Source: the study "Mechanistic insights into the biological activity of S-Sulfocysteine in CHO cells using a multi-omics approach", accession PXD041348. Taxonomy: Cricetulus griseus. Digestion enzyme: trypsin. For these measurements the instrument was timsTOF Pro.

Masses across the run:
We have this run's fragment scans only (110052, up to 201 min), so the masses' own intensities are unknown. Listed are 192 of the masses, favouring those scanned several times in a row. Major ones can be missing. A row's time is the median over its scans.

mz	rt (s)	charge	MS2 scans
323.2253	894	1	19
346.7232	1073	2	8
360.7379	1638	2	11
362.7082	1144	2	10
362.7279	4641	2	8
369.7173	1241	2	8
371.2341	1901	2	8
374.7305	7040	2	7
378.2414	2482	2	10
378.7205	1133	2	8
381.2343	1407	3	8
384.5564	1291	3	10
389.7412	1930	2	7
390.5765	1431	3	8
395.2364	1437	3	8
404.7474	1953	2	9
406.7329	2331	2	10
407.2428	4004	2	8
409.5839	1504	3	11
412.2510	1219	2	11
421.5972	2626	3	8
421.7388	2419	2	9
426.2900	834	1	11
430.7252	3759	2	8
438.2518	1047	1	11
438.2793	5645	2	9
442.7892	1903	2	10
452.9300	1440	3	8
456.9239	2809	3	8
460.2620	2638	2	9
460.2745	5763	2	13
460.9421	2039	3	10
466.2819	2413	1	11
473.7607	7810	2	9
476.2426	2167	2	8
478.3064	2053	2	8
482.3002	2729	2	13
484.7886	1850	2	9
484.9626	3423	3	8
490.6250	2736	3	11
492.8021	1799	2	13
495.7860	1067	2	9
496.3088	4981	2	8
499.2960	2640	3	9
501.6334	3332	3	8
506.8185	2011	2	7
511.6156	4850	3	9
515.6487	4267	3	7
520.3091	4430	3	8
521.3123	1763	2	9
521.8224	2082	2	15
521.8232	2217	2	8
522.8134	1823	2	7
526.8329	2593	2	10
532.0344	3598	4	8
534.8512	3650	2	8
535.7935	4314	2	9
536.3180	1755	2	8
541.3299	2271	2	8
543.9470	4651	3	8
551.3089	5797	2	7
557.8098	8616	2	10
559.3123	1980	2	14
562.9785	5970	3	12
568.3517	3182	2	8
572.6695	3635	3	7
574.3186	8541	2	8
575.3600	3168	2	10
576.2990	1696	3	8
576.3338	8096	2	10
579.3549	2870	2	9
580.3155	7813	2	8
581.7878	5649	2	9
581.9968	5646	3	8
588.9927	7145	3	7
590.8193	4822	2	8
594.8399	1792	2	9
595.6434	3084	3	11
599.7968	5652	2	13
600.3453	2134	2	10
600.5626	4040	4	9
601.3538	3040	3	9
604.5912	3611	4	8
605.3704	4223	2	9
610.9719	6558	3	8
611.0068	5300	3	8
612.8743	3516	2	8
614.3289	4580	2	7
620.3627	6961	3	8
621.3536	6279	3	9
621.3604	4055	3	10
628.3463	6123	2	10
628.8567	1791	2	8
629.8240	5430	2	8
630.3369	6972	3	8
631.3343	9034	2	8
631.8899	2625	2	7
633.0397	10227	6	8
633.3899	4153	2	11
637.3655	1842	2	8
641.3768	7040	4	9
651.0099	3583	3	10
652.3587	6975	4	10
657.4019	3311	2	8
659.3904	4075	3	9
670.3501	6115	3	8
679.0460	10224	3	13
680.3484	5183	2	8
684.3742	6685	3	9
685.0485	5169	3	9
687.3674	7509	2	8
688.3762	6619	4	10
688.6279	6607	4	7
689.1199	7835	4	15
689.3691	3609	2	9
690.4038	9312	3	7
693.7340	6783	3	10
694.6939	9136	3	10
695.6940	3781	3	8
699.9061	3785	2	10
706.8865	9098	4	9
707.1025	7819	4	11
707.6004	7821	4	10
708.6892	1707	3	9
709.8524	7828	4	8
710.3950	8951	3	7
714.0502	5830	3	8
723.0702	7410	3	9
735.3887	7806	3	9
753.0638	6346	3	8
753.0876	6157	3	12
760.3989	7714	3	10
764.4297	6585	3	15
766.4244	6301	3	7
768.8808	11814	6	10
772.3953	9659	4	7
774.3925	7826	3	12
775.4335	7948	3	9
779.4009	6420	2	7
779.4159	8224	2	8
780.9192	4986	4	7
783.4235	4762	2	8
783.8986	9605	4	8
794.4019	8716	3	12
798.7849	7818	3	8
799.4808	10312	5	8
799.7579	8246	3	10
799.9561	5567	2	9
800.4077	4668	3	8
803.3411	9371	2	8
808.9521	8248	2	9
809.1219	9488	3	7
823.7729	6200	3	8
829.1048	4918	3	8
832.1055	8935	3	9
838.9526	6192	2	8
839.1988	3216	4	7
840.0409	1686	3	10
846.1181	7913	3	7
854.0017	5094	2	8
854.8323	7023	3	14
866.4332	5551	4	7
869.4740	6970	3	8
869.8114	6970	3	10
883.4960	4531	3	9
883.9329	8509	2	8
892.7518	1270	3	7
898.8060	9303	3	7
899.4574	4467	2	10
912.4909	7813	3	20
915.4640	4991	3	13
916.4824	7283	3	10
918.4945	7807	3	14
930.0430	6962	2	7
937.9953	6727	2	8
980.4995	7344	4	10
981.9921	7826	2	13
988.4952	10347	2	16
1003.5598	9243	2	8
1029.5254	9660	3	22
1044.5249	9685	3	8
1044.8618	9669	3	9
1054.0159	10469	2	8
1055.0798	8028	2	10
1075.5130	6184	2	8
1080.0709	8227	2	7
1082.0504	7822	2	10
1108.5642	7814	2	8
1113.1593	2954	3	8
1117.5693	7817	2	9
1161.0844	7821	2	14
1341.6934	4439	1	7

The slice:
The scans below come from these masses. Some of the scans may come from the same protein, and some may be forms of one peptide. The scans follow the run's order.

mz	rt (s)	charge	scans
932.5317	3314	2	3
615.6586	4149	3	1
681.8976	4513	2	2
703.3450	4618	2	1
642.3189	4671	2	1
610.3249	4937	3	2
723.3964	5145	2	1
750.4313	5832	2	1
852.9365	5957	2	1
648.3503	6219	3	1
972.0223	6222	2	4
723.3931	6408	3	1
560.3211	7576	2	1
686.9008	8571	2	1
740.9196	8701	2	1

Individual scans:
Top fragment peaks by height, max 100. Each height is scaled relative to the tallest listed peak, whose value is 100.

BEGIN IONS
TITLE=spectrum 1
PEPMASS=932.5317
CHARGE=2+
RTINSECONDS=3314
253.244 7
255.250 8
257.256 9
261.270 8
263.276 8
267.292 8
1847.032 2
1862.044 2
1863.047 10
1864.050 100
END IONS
Candidate: [+304.2071]-RPDQQLQGEGK[+304.2071], 60%
Peak annotations: 1864.05 [prec]

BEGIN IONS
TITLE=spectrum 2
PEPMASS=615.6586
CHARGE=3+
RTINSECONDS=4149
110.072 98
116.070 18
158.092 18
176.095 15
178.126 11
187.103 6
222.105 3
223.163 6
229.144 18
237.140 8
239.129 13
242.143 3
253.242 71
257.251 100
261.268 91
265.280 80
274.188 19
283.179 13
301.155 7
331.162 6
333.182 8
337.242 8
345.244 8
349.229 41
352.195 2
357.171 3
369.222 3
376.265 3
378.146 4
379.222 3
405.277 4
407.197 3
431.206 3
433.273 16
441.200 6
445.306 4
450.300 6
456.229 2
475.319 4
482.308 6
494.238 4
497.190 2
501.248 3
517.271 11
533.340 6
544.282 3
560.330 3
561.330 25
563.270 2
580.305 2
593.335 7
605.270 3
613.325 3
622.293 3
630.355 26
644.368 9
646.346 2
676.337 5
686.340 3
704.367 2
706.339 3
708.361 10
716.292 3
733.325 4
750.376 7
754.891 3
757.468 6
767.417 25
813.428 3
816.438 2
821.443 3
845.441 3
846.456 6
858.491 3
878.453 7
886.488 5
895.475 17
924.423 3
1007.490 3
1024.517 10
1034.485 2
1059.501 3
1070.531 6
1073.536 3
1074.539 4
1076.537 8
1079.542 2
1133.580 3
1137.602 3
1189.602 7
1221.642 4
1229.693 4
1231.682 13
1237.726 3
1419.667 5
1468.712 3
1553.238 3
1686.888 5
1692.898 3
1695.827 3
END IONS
Candidate: [+304.2071]-QQM[+15.9949]LEQHLQDVR, 99%
Peak annotations: 110.07 [imm H]; 158.09 [y1-NH3]; 274.19 [y2]; 405.28 [a1]; 433.27 [b1]; 494.24 [internal HLQD]; 517.27 [y4]; 533.34 [a2]; 561.33 [b2]; 613.33 [y5-NH3]; 630.36 [y5]; 644.37 [b3-CH4SO]; 708.36 [b3]; 767.42 [y6]; 821.44 [b4]; 878.45 [y7-NH3]; 895.48 [y7]; 1007.49 [y8-NH3]; 1024.52 [y8]; 1137.60 [y9]

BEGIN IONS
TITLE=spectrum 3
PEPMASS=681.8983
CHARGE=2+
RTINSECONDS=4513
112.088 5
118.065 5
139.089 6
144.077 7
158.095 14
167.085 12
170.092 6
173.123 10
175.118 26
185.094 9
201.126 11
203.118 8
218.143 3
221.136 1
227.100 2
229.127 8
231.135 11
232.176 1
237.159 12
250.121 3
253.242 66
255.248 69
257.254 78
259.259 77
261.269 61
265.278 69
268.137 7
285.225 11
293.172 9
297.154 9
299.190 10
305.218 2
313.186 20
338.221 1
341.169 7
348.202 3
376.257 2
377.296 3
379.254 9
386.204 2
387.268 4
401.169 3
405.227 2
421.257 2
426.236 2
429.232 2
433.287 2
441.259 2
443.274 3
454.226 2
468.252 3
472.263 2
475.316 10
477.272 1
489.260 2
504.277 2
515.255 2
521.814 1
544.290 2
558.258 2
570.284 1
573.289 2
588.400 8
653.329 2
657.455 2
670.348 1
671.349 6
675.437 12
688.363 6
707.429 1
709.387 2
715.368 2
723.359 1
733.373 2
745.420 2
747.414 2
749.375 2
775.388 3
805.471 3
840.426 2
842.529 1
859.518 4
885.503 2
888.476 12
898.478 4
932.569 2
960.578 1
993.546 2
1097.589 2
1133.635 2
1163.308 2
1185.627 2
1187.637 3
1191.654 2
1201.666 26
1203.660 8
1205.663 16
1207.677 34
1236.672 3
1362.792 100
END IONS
Candidate: [+304.2071]-AVISPSTVER, 90%
Peak annotations: 112.09 [imm R-NH3]; 158.10 [y1-NH3]; 175.12 [y1]; 376.26 [b1]; 386.20 [y3-NH3]; 475.32 [b2]; 504.28 [y4]; 573.29 [y5-H2O]; 588.40 [b3]; 670.35 [y6-H2O]; 671.35 [y6-NH3]; 675.44 [b4]; 688.36 [y6]; 775.39 [y7]; 859.52 [b6]; 888.48 [y8]; 932.57 [a7]; 960.58 [b7]; 1362.79 [prec]

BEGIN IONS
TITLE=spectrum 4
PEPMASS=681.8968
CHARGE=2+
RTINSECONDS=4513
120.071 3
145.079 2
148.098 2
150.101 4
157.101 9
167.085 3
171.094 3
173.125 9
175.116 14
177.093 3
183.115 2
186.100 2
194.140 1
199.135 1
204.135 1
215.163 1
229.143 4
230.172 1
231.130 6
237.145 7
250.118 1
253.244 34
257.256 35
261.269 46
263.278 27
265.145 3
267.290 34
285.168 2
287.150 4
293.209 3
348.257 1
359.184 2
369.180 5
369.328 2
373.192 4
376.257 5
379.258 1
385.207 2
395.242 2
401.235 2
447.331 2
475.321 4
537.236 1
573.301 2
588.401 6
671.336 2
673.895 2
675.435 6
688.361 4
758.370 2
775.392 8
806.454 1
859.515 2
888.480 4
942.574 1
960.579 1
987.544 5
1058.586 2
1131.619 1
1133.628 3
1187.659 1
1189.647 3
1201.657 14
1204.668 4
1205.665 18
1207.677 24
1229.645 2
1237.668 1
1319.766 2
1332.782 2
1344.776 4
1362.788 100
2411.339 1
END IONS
The same precursor as scan 3 and at about the same time. Shared peaks include scan 3's b3, b4, b6, b7, y1, y6, y7 and y8.
Candidate: [+304.2071]-AVISPSTVER, 90%
Peak annotations: 175.12 [y1]; 287.15 [y5-H2O²⁺]; 348.26 [a1]; 376.26 [b1]; 447.33 [a2]; 475.32 [b2]; 573.30 [y5-H2O]; 588.40 [b3]; 671.34 [y6-NH3]; 675.44 [b4]; 688.36 [y6]; 758.37 [y7-NH3]; 775.39 [y7]; 859.52 [b6]; 888.48 [y8]; 942.57 [b7-H2O]; 960.58 [b7]; 987.54 [y9]; 1362.79 [prec]

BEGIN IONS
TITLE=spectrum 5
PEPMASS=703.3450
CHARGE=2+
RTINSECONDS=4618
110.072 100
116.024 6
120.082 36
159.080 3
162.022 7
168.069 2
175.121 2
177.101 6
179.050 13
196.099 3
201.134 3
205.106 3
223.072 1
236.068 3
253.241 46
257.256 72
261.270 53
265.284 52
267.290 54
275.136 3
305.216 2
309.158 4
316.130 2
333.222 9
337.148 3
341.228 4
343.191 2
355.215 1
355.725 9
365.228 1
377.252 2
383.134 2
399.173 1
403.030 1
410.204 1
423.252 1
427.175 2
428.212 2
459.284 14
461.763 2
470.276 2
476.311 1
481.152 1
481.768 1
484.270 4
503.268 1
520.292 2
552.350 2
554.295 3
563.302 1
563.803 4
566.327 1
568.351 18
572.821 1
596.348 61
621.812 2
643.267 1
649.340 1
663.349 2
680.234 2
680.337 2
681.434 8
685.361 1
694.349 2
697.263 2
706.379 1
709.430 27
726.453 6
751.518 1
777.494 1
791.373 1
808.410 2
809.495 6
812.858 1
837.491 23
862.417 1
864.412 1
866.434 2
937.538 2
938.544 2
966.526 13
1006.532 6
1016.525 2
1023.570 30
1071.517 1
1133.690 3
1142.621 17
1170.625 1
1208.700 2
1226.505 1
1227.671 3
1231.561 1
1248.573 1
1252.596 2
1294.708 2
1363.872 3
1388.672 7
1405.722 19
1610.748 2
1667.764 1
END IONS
Candidate: [+304.2071]-PGHLQEGFGC[+57.0215], 99%
Peak annotations: 110.07 [imm H]; 120.08 [imm F]; 179.05 [y1]; 236.07 [y2]; 305.22 [cleaved tag]; 383.13 [y3]; 428.21 [internal LQEG]; 459.28 [b2]; 503.27 [b7-H2O²⁺]; 568.35 [a3]; 596.35 [b3]; 680.23 [y6-NH3]; 681.43 [a4]; 694.35 [prec-H2O²⁺]; 697.26 [y6]; 709.43 [b4]; 809.50 [a5]; 837.49 [b5]; 938.54 [a6]; 966.53 [b6]; 1006.53 [b7-NH3]; 1023.57 [b7]; 1142.62 [a8]; 1170.63 [b8]

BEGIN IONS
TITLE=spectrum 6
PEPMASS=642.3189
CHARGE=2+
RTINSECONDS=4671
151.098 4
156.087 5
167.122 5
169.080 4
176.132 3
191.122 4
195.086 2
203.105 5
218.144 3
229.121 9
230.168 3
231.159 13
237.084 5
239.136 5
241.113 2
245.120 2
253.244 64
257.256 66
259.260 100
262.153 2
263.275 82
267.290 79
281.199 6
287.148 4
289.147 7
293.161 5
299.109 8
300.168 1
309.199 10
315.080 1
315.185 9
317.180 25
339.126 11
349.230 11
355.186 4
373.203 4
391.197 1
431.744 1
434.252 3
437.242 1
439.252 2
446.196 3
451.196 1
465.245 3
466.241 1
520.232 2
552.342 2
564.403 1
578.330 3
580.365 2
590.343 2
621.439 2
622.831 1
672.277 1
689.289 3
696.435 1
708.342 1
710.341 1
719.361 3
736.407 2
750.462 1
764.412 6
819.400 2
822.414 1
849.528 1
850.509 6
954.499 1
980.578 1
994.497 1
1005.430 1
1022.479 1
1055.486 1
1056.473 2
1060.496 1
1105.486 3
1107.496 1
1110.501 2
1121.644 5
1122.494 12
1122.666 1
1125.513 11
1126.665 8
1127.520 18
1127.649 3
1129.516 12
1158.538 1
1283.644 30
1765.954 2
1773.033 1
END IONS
Candidate: [+304.2071]-C[+57.0215]LWEESR, 90%
Peak annotations: 245.12 [y2-NH3]; 262.15 [y2]; 391.20 [y3]; 437.24 [a1]; 465.25 [b1]; 520.23 [y4]; 578.33 [b2]; 689.29 [y5-NH3]; 736.41 [a3]; 764.41 [b3]; 819.40 [y6]; 994.50 [a5]; 1022.48 [b5]; 1283.64 [prec]

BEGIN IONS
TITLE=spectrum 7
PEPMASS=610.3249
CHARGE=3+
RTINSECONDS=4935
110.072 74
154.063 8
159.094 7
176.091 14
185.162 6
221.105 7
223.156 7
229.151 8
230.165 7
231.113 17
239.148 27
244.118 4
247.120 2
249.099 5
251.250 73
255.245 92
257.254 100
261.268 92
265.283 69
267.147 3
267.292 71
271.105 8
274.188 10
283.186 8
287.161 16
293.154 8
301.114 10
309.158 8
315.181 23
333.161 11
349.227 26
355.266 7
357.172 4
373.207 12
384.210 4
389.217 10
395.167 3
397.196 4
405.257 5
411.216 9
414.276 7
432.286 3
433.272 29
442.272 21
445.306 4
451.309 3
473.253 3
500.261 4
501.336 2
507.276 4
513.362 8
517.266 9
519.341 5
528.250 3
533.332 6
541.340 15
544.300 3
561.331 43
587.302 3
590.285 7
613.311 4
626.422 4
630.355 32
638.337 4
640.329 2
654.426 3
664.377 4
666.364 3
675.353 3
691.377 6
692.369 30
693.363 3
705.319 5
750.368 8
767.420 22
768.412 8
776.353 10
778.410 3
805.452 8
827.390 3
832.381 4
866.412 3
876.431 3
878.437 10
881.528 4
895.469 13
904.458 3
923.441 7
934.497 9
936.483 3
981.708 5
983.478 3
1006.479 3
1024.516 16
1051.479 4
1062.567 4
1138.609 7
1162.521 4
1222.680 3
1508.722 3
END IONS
Against scan 2, the neutral mass is about 16.00 Da lighter. Shared peaks include scan 2's b1, b2, y2, y4, y5, y6, y7 and y8. Shifted by that mass: that scan's b3 to 692.37, b4 to 805.45.
Candidate: [+304.2071]-QQMLEQHLQDVR, 99%
Peak annotations: 110.07 [imm H]; 274.19 [y2]; 384.21 [y6²⁺]; 389.22 [y3]; 395.17 [internal EQH]; 433.27 [b1]; 517.27 [y4]; 533.33 [a2]; 544.30 [b2-NH3]; 561.33 [b2]; 630.36 [y5]; 664.38 [a3]; 675.35 [b3-NH3]; 692.37 [b3]; 767.42 [y6]; 778.41 [b10²⁺]; 805.45 [b4]; 878.44 [y7-NH3]; 895.47 [y7]; 934.50 [b5]; 1024.52 [y8]; 1062.57 [b6]

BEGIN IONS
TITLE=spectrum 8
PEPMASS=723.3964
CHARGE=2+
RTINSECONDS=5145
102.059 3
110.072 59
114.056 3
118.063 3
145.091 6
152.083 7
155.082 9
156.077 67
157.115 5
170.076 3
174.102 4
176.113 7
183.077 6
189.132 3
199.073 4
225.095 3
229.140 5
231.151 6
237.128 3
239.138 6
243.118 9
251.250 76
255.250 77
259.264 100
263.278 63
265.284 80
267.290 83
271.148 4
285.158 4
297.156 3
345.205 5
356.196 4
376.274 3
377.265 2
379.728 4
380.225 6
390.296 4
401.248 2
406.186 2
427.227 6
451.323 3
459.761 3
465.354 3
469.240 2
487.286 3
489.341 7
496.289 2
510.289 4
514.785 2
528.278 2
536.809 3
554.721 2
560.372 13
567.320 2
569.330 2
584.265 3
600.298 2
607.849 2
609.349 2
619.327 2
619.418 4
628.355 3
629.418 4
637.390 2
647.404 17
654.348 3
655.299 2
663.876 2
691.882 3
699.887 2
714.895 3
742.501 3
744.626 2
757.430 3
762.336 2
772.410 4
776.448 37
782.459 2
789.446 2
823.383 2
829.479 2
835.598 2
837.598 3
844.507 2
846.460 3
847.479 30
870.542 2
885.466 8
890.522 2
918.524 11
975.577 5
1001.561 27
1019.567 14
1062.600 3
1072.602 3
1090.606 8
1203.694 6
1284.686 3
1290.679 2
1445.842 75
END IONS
Candidate: [+304.2071]-LAASEAATAISH, 99%
Peak annotations: 110.07 [imm H]; 156.08 [y1]; 225.10 [y2-H2O]; 356.20 [y3]; 427.23 [y4]; 489.34 [b2]; 528.28 [y5]; 560.37 [b3]; 647.40 [b4]; 714.90 [prec-NH3²⁺]; 776.45 [b5]; 829.48 [b6-H2O]; 847.48 [b6]; 890.52 [a7]; 918.52 [b7]; 1001.56 [b8-H2O]; 1019.57 [b8]; 1072.60 [b9-H2O]; 1090.61 [b9]; 1203.69 [b10]

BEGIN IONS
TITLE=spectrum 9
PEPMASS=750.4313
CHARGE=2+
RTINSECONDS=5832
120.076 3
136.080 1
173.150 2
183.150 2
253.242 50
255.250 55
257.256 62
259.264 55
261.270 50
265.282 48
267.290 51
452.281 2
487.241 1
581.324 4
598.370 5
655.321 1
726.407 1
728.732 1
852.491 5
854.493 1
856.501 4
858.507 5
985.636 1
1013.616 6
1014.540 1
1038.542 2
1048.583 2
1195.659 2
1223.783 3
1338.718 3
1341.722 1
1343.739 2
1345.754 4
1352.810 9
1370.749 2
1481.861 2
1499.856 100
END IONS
Candidate: [+304.2071]-FEK[+304.2071]PLEE, 70%
Peak annotations: 452.28 [b1]; 487.24 [y4]; 581.32 [b2]; 985.64 [a3]; 1013.62 [b3]; 1048.58 [y6]; 1223.78 [b5]; 1352.81 [b6]; 1499.86 [prec]

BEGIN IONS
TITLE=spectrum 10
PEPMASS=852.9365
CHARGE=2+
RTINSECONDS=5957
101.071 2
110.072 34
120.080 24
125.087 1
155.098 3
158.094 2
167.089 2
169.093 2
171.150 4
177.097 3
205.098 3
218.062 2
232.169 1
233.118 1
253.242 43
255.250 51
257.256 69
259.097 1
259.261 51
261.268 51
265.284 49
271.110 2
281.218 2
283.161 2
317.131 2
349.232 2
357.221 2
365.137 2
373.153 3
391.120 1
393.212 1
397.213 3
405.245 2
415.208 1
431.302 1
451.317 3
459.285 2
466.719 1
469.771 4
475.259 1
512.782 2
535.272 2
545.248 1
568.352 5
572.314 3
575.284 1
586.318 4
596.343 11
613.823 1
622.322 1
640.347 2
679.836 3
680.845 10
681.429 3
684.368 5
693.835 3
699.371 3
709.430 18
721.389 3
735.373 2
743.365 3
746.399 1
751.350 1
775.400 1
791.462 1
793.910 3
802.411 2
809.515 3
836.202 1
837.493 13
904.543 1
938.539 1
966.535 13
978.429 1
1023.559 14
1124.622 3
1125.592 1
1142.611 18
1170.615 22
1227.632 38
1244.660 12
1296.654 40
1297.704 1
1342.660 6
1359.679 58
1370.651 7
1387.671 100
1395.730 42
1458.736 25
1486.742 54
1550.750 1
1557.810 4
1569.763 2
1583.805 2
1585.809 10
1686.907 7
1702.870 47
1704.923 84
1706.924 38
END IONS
Compared with scan 5, the neutral mass is about 299.18 Da heavier. Recurring here: that scan's b2, b3, b4, b5, b6, b7 and b8.
Candidate: [+304.2071]-PGHLQEGFGC[+57.0215]VVT, 99%
Peak annotations: 101.07 [imm Q]; 110.07 [imm H]; 120.08 [imm F]; 431.30 [a2]; 459.29 [b2]; 475.26 [b6-NH3²⁺]; 568.35 [a3]; 596.34 [b3]; 709.43 [b4]; 735.37 [b11-NH3²⁺]; 837.49 [b5]; 938.54 [a6]; 966.54 [b6]; 978.43 [y9-H2O]; 1023.56 [b7]; 1170.62 [b8]; 1227.63 [b9]; 1359.68 [a10]; 1370.65 [b10-NH3]; 1387.67 [b10]; 1458.74 [a11]; 1486.74 [b11]; 1557.81 [a12]; 1585.81 [b12]

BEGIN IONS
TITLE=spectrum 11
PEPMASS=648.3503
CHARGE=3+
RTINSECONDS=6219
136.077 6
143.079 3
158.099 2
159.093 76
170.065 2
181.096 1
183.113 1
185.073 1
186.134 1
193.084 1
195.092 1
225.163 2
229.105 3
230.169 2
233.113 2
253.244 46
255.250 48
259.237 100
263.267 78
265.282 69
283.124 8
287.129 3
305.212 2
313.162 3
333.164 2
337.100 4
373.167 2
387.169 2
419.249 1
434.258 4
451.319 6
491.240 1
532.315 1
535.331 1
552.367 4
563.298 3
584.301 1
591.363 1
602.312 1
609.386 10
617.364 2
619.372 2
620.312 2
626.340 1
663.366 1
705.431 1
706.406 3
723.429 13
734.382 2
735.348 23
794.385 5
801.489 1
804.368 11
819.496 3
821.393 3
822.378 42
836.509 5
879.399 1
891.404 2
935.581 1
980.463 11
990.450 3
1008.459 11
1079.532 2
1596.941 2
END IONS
Candidate: [+304.2071]-EEGDSWVLNGTK[+304.2071], 99%
Peak annotations: 159.09 [imm W]; 305.21 [cleaved tag]; 434.26 [b1]; 451.32 [y1]; 552.37 [y2]; 563.30 [b2]; 602.31 [b3-H2O]; 609.39 [y3]; 620.31 [b3]; 706.41 [y4-NH3]; 723.43 [y4]; 735.35 [b4]; 794.39 [a5]; 804.37 [b5-H2O]; 819.50 [y5-NH3]; 822.38 [b5]; 836.51 [y5]; 935.58 [y6]; 980.46 [a6]; 990.45 [b6-H2O]; 1008.46 [b6]

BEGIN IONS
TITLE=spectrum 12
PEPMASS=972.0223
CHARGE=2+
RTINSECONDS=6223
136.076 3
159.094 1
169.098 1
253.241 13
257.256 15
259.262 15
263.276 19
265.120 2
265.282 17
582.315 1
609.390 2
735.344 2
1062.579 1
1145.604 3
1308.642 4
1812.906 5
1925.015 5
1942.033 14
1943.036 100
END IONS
Candidate: [+304.2071]-EEGDSWVLNGTK[+304.2071], 60%
Peak annotations: 159.09 [imm W]; 609.39 [y3]; 735.34 [b4]; 1943.04 [prec]

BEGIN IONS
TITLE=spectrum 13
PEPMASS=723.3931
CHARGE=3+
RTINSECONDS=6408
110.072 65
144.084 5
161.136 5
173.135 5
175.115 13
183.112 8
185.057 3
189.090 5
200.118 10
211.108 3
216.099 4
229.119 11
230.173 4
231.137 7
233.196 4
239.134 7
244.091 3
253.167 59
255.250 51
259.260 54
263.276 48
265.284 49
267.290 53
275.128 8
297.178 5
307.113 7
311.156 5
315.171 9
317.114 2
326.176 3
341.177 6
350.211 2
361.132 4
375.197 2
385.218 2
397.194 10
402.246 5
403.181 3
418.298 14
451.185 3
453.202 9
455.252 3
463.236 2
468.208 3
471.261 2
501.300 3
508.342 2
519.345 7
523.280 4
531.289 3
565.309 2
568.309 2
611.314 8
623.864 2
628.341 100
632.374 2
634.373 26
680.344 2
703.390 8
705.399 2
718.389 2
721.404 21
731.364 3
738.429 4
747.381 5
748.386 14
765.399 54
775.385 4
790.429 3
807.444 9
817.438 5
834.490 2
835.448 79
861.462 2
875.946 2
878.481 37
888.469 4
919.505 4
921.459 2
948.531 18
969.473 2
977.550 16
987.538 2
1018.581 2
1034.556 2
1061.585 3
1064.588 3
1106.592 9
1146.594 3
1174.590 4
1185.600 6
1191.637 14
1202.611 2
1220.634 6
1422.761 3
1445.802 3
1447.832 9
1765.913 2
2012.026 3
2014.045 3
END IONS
Candidate: [+304.2071]-ITDSNINEVLHPEVQR, 99%
Peak annotations: 110.07 [imm H]; 211.11 [internal EV-H2O]; 216.10 [internal NE-CO]; 229.12 [internal EV]; 244.09 [internal NE]; 385.22 [y3-NH3]; 402.25 [y3]; 418.30 [b1]; 519.35 [b2]; 531.29 [y4]; 611.31 [y5-NH3]; 628.34 [y5]; 634.37 [b3]; 703.39 [b4-H2O]; 721.40 [b4]; 765.40 [y6]; 817.44 [b5-H2O]; 835.45 [b5]; 861.46 [y7-NH3]; 875.95 [y15²⁺]; 878.48 [y7]; 948.53 [b6]; 977.55 [y8]; 1106.59 [y9]; 1174.59 [b8-NH3]; 1220.63 [y10]

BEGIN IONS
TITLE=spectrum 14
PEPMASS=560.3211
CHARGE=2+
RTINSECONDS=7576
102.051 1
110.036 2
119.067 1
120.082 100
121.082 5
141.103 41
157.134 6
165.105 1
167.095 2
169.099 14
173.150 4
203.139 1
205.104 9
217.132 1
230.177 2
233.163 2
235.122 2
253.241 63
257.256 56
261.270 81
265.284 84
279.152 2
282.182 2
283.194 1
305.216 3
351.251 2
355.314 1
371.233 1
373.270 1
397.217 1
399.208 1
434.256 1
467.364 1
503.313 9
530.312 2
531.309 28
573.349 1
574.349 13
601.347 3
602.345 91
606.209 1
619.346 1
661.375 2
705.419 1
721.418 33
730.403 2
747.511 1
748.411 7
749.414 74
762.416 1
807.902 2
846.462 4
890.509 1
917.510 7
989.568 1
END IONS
Candidate: [+304.2071]-PEAFPALA, 90%
Peak annotations: 120.08 [imm F]; 203.14 [y2]; 282.18 [internal PAL]; 305.22 [cleaved tag]; 371.23 [y4]; 503.31 [a2]; 531.31 [b2]; 574.35 [a3]; 602.35 [b3]; 721.42 [a4]; 749.41 [b4]; 846.46 [b5]; 917.51 [b6]

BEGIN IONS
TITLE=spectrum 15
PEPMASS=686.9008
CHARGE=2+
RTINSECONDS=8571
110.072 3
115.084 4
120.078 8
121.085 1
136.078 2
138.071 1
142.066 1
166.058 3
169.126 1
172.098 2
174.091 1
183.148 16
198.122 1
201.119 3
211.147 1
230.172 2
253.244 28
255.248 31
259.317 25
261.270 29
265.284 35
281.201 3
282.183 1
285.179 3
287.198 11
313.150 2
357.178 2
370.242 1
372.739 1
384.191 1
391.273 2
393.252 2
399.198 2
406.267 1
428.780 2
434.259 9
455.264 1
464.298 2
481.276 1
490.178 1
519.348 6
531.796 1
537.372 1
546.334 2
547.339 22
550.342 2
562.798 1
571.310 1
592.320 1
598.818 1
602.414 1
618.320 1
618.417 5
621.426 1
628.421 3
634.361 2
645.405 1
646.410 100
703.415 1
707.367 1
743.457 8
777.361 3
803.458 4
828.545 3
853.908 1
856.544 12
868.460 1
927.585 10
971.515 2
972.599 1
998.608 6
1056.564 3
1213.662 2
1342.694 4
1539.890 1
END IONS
Candidate: [+304.2071]-ELVPIAAQLD, 98%
Peak annotations: 282.18 [internal PIA]; 357.18 [y3-H2O]; 406.27 [a1]; 434.26 [b1]; 481.28 [internal PIAAQ]; 519.35 [a2]; 547.34 [b2]; 618.42 [a3]; 646.41 [b3]; 743.46 [b4]; 828.55 [a5]; 856.54 [b5]; 927.59 [b6]; 998.61 [b7]

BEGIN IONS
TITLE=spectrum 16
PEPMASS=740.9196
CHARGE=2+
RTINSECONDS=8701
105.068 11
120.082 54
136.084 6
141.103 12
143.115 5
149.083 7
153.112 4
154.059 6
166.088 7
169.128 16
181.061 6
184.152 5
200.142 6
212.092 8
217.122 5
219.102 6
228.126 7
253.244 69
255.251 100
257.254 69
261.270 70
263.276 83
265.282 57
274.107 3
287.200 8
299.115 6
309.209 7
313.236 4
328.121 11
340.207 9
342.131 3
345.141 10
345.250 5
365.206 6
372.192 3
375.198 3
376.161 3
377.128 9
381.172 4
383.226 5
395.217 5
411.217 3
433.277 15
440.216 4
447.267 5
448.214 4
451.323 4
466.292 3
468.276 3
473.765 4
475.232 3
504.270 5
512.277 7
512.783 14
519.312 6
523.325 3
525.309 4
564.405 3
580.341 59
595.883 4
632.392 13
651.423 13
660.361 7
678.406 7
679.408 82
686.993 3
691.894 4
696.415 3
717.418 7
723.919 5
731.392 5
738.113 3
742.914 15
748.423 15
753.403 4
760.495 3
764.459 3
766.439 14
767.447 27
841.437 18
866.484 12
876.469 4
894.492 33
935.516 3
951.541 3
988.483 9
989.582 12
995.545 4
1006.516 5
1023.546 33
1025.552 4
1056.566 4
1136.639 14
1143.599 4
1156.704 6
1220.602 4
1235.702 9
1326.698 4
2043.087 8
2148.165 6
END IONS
Candidate: [+304.2071]-QFVSQELVNL, 98%
Peak annotations: 120.08 [imm F]; 345.14 [internal SQE]; 433.28 [b1]; 580.34 [b2]; 651.42 [a3]; 679.41 [b3]; 748.42 [b4-H2O]; 766.44 [b4]; 894.49 [b5]; 995.55 [a6]; 1006.52 [b6-NH3]; 1023.55 [b6]; 1136.64 [b7]; 1235.70 [b8]

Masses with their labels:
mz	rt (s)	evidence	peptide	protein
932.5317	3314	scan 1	[+304.2071]-RPDQQLQGEGK[+304.2071] (uncertain)	Serbp1, if the peptide is right
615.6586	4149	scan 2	[+304.2071]-QQM[+15.9949]LEQHLQDVR	Signal transducer and activator of transcription (G3HLW9)
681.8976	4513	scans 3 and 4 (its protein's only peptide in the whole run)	[+304.2071]-AVISPSTVER	NDUFB11 (rests on one peptide)
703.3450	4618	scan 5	[+304.2071]-PGHLQEGFGC[+57.0215]	Serbp1
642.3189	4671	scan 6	[+304.2071]-C[+57.0215]LWEESR	Signal transducer and activator of transcription (G3HLW9)
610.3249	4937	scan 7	[+304.2071]-QQMLEQHLQDVR	Signal transducer and activator of transcription (G3HLW9)
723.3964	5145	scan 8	[+304.2071]-LAASEAATAISH	Acads
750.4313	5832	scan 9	[+304.2071]-FEK[+304.2071]PLEE (uncertain)	Serbp1, if the peptide is right
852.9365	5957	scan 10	[+304.2071]-PGHLQEGFGC[+57.0215]VVT	Serbp1
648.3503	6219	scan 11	[+304.2071]-EEGDSWVLNGTK[+304.2071]	Acads
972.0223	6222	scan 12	[+304.2071]-EEGDSWVLNGTK[+304.2071] (uncertain)	Acads, if the peptide is right
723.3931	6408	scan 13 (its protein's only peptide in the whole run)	[+304.2071]-ITDSNINEVLHPEVQR	Amn1 (rests on one peptide)
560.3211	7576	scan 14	[+304.2071]-PEAFPALA	Serbp1
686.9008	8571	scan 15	[+304.2071]-ELVPIAAQLD	Acads
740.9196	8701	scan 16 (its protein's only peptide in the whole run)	[+304.2071]-QFVSQELVNL	Abhd17b (rests on one peptide)

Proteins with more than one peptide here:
- Scans 2, 6 and 7: 2 peptides of Signal transducer and activator of transcription (I79_011713, G3HLW9). These scans cover residues 108-114 and 141-152 of its 770 residues.
- Scans 5, 10 and 14: 3 peptides of Plasminogen activator inhibitor 1 RNA-binding protein isoform X2 (Serbp1, A0A8C2MCV4). These scans cover residues 2-14 and 400-407 of its 407 residues. Scans 1 and 9 may belong here too.
- Scans 8, 11 and 15: 3 peptides of Short-chain specific acyl-CoA dehydrogenase, mitochondrial (Acads, G3HI59). These scans cover residues 52-61, 172-183 and 350-361 of its 412 residues. Scan 12 may belong here too.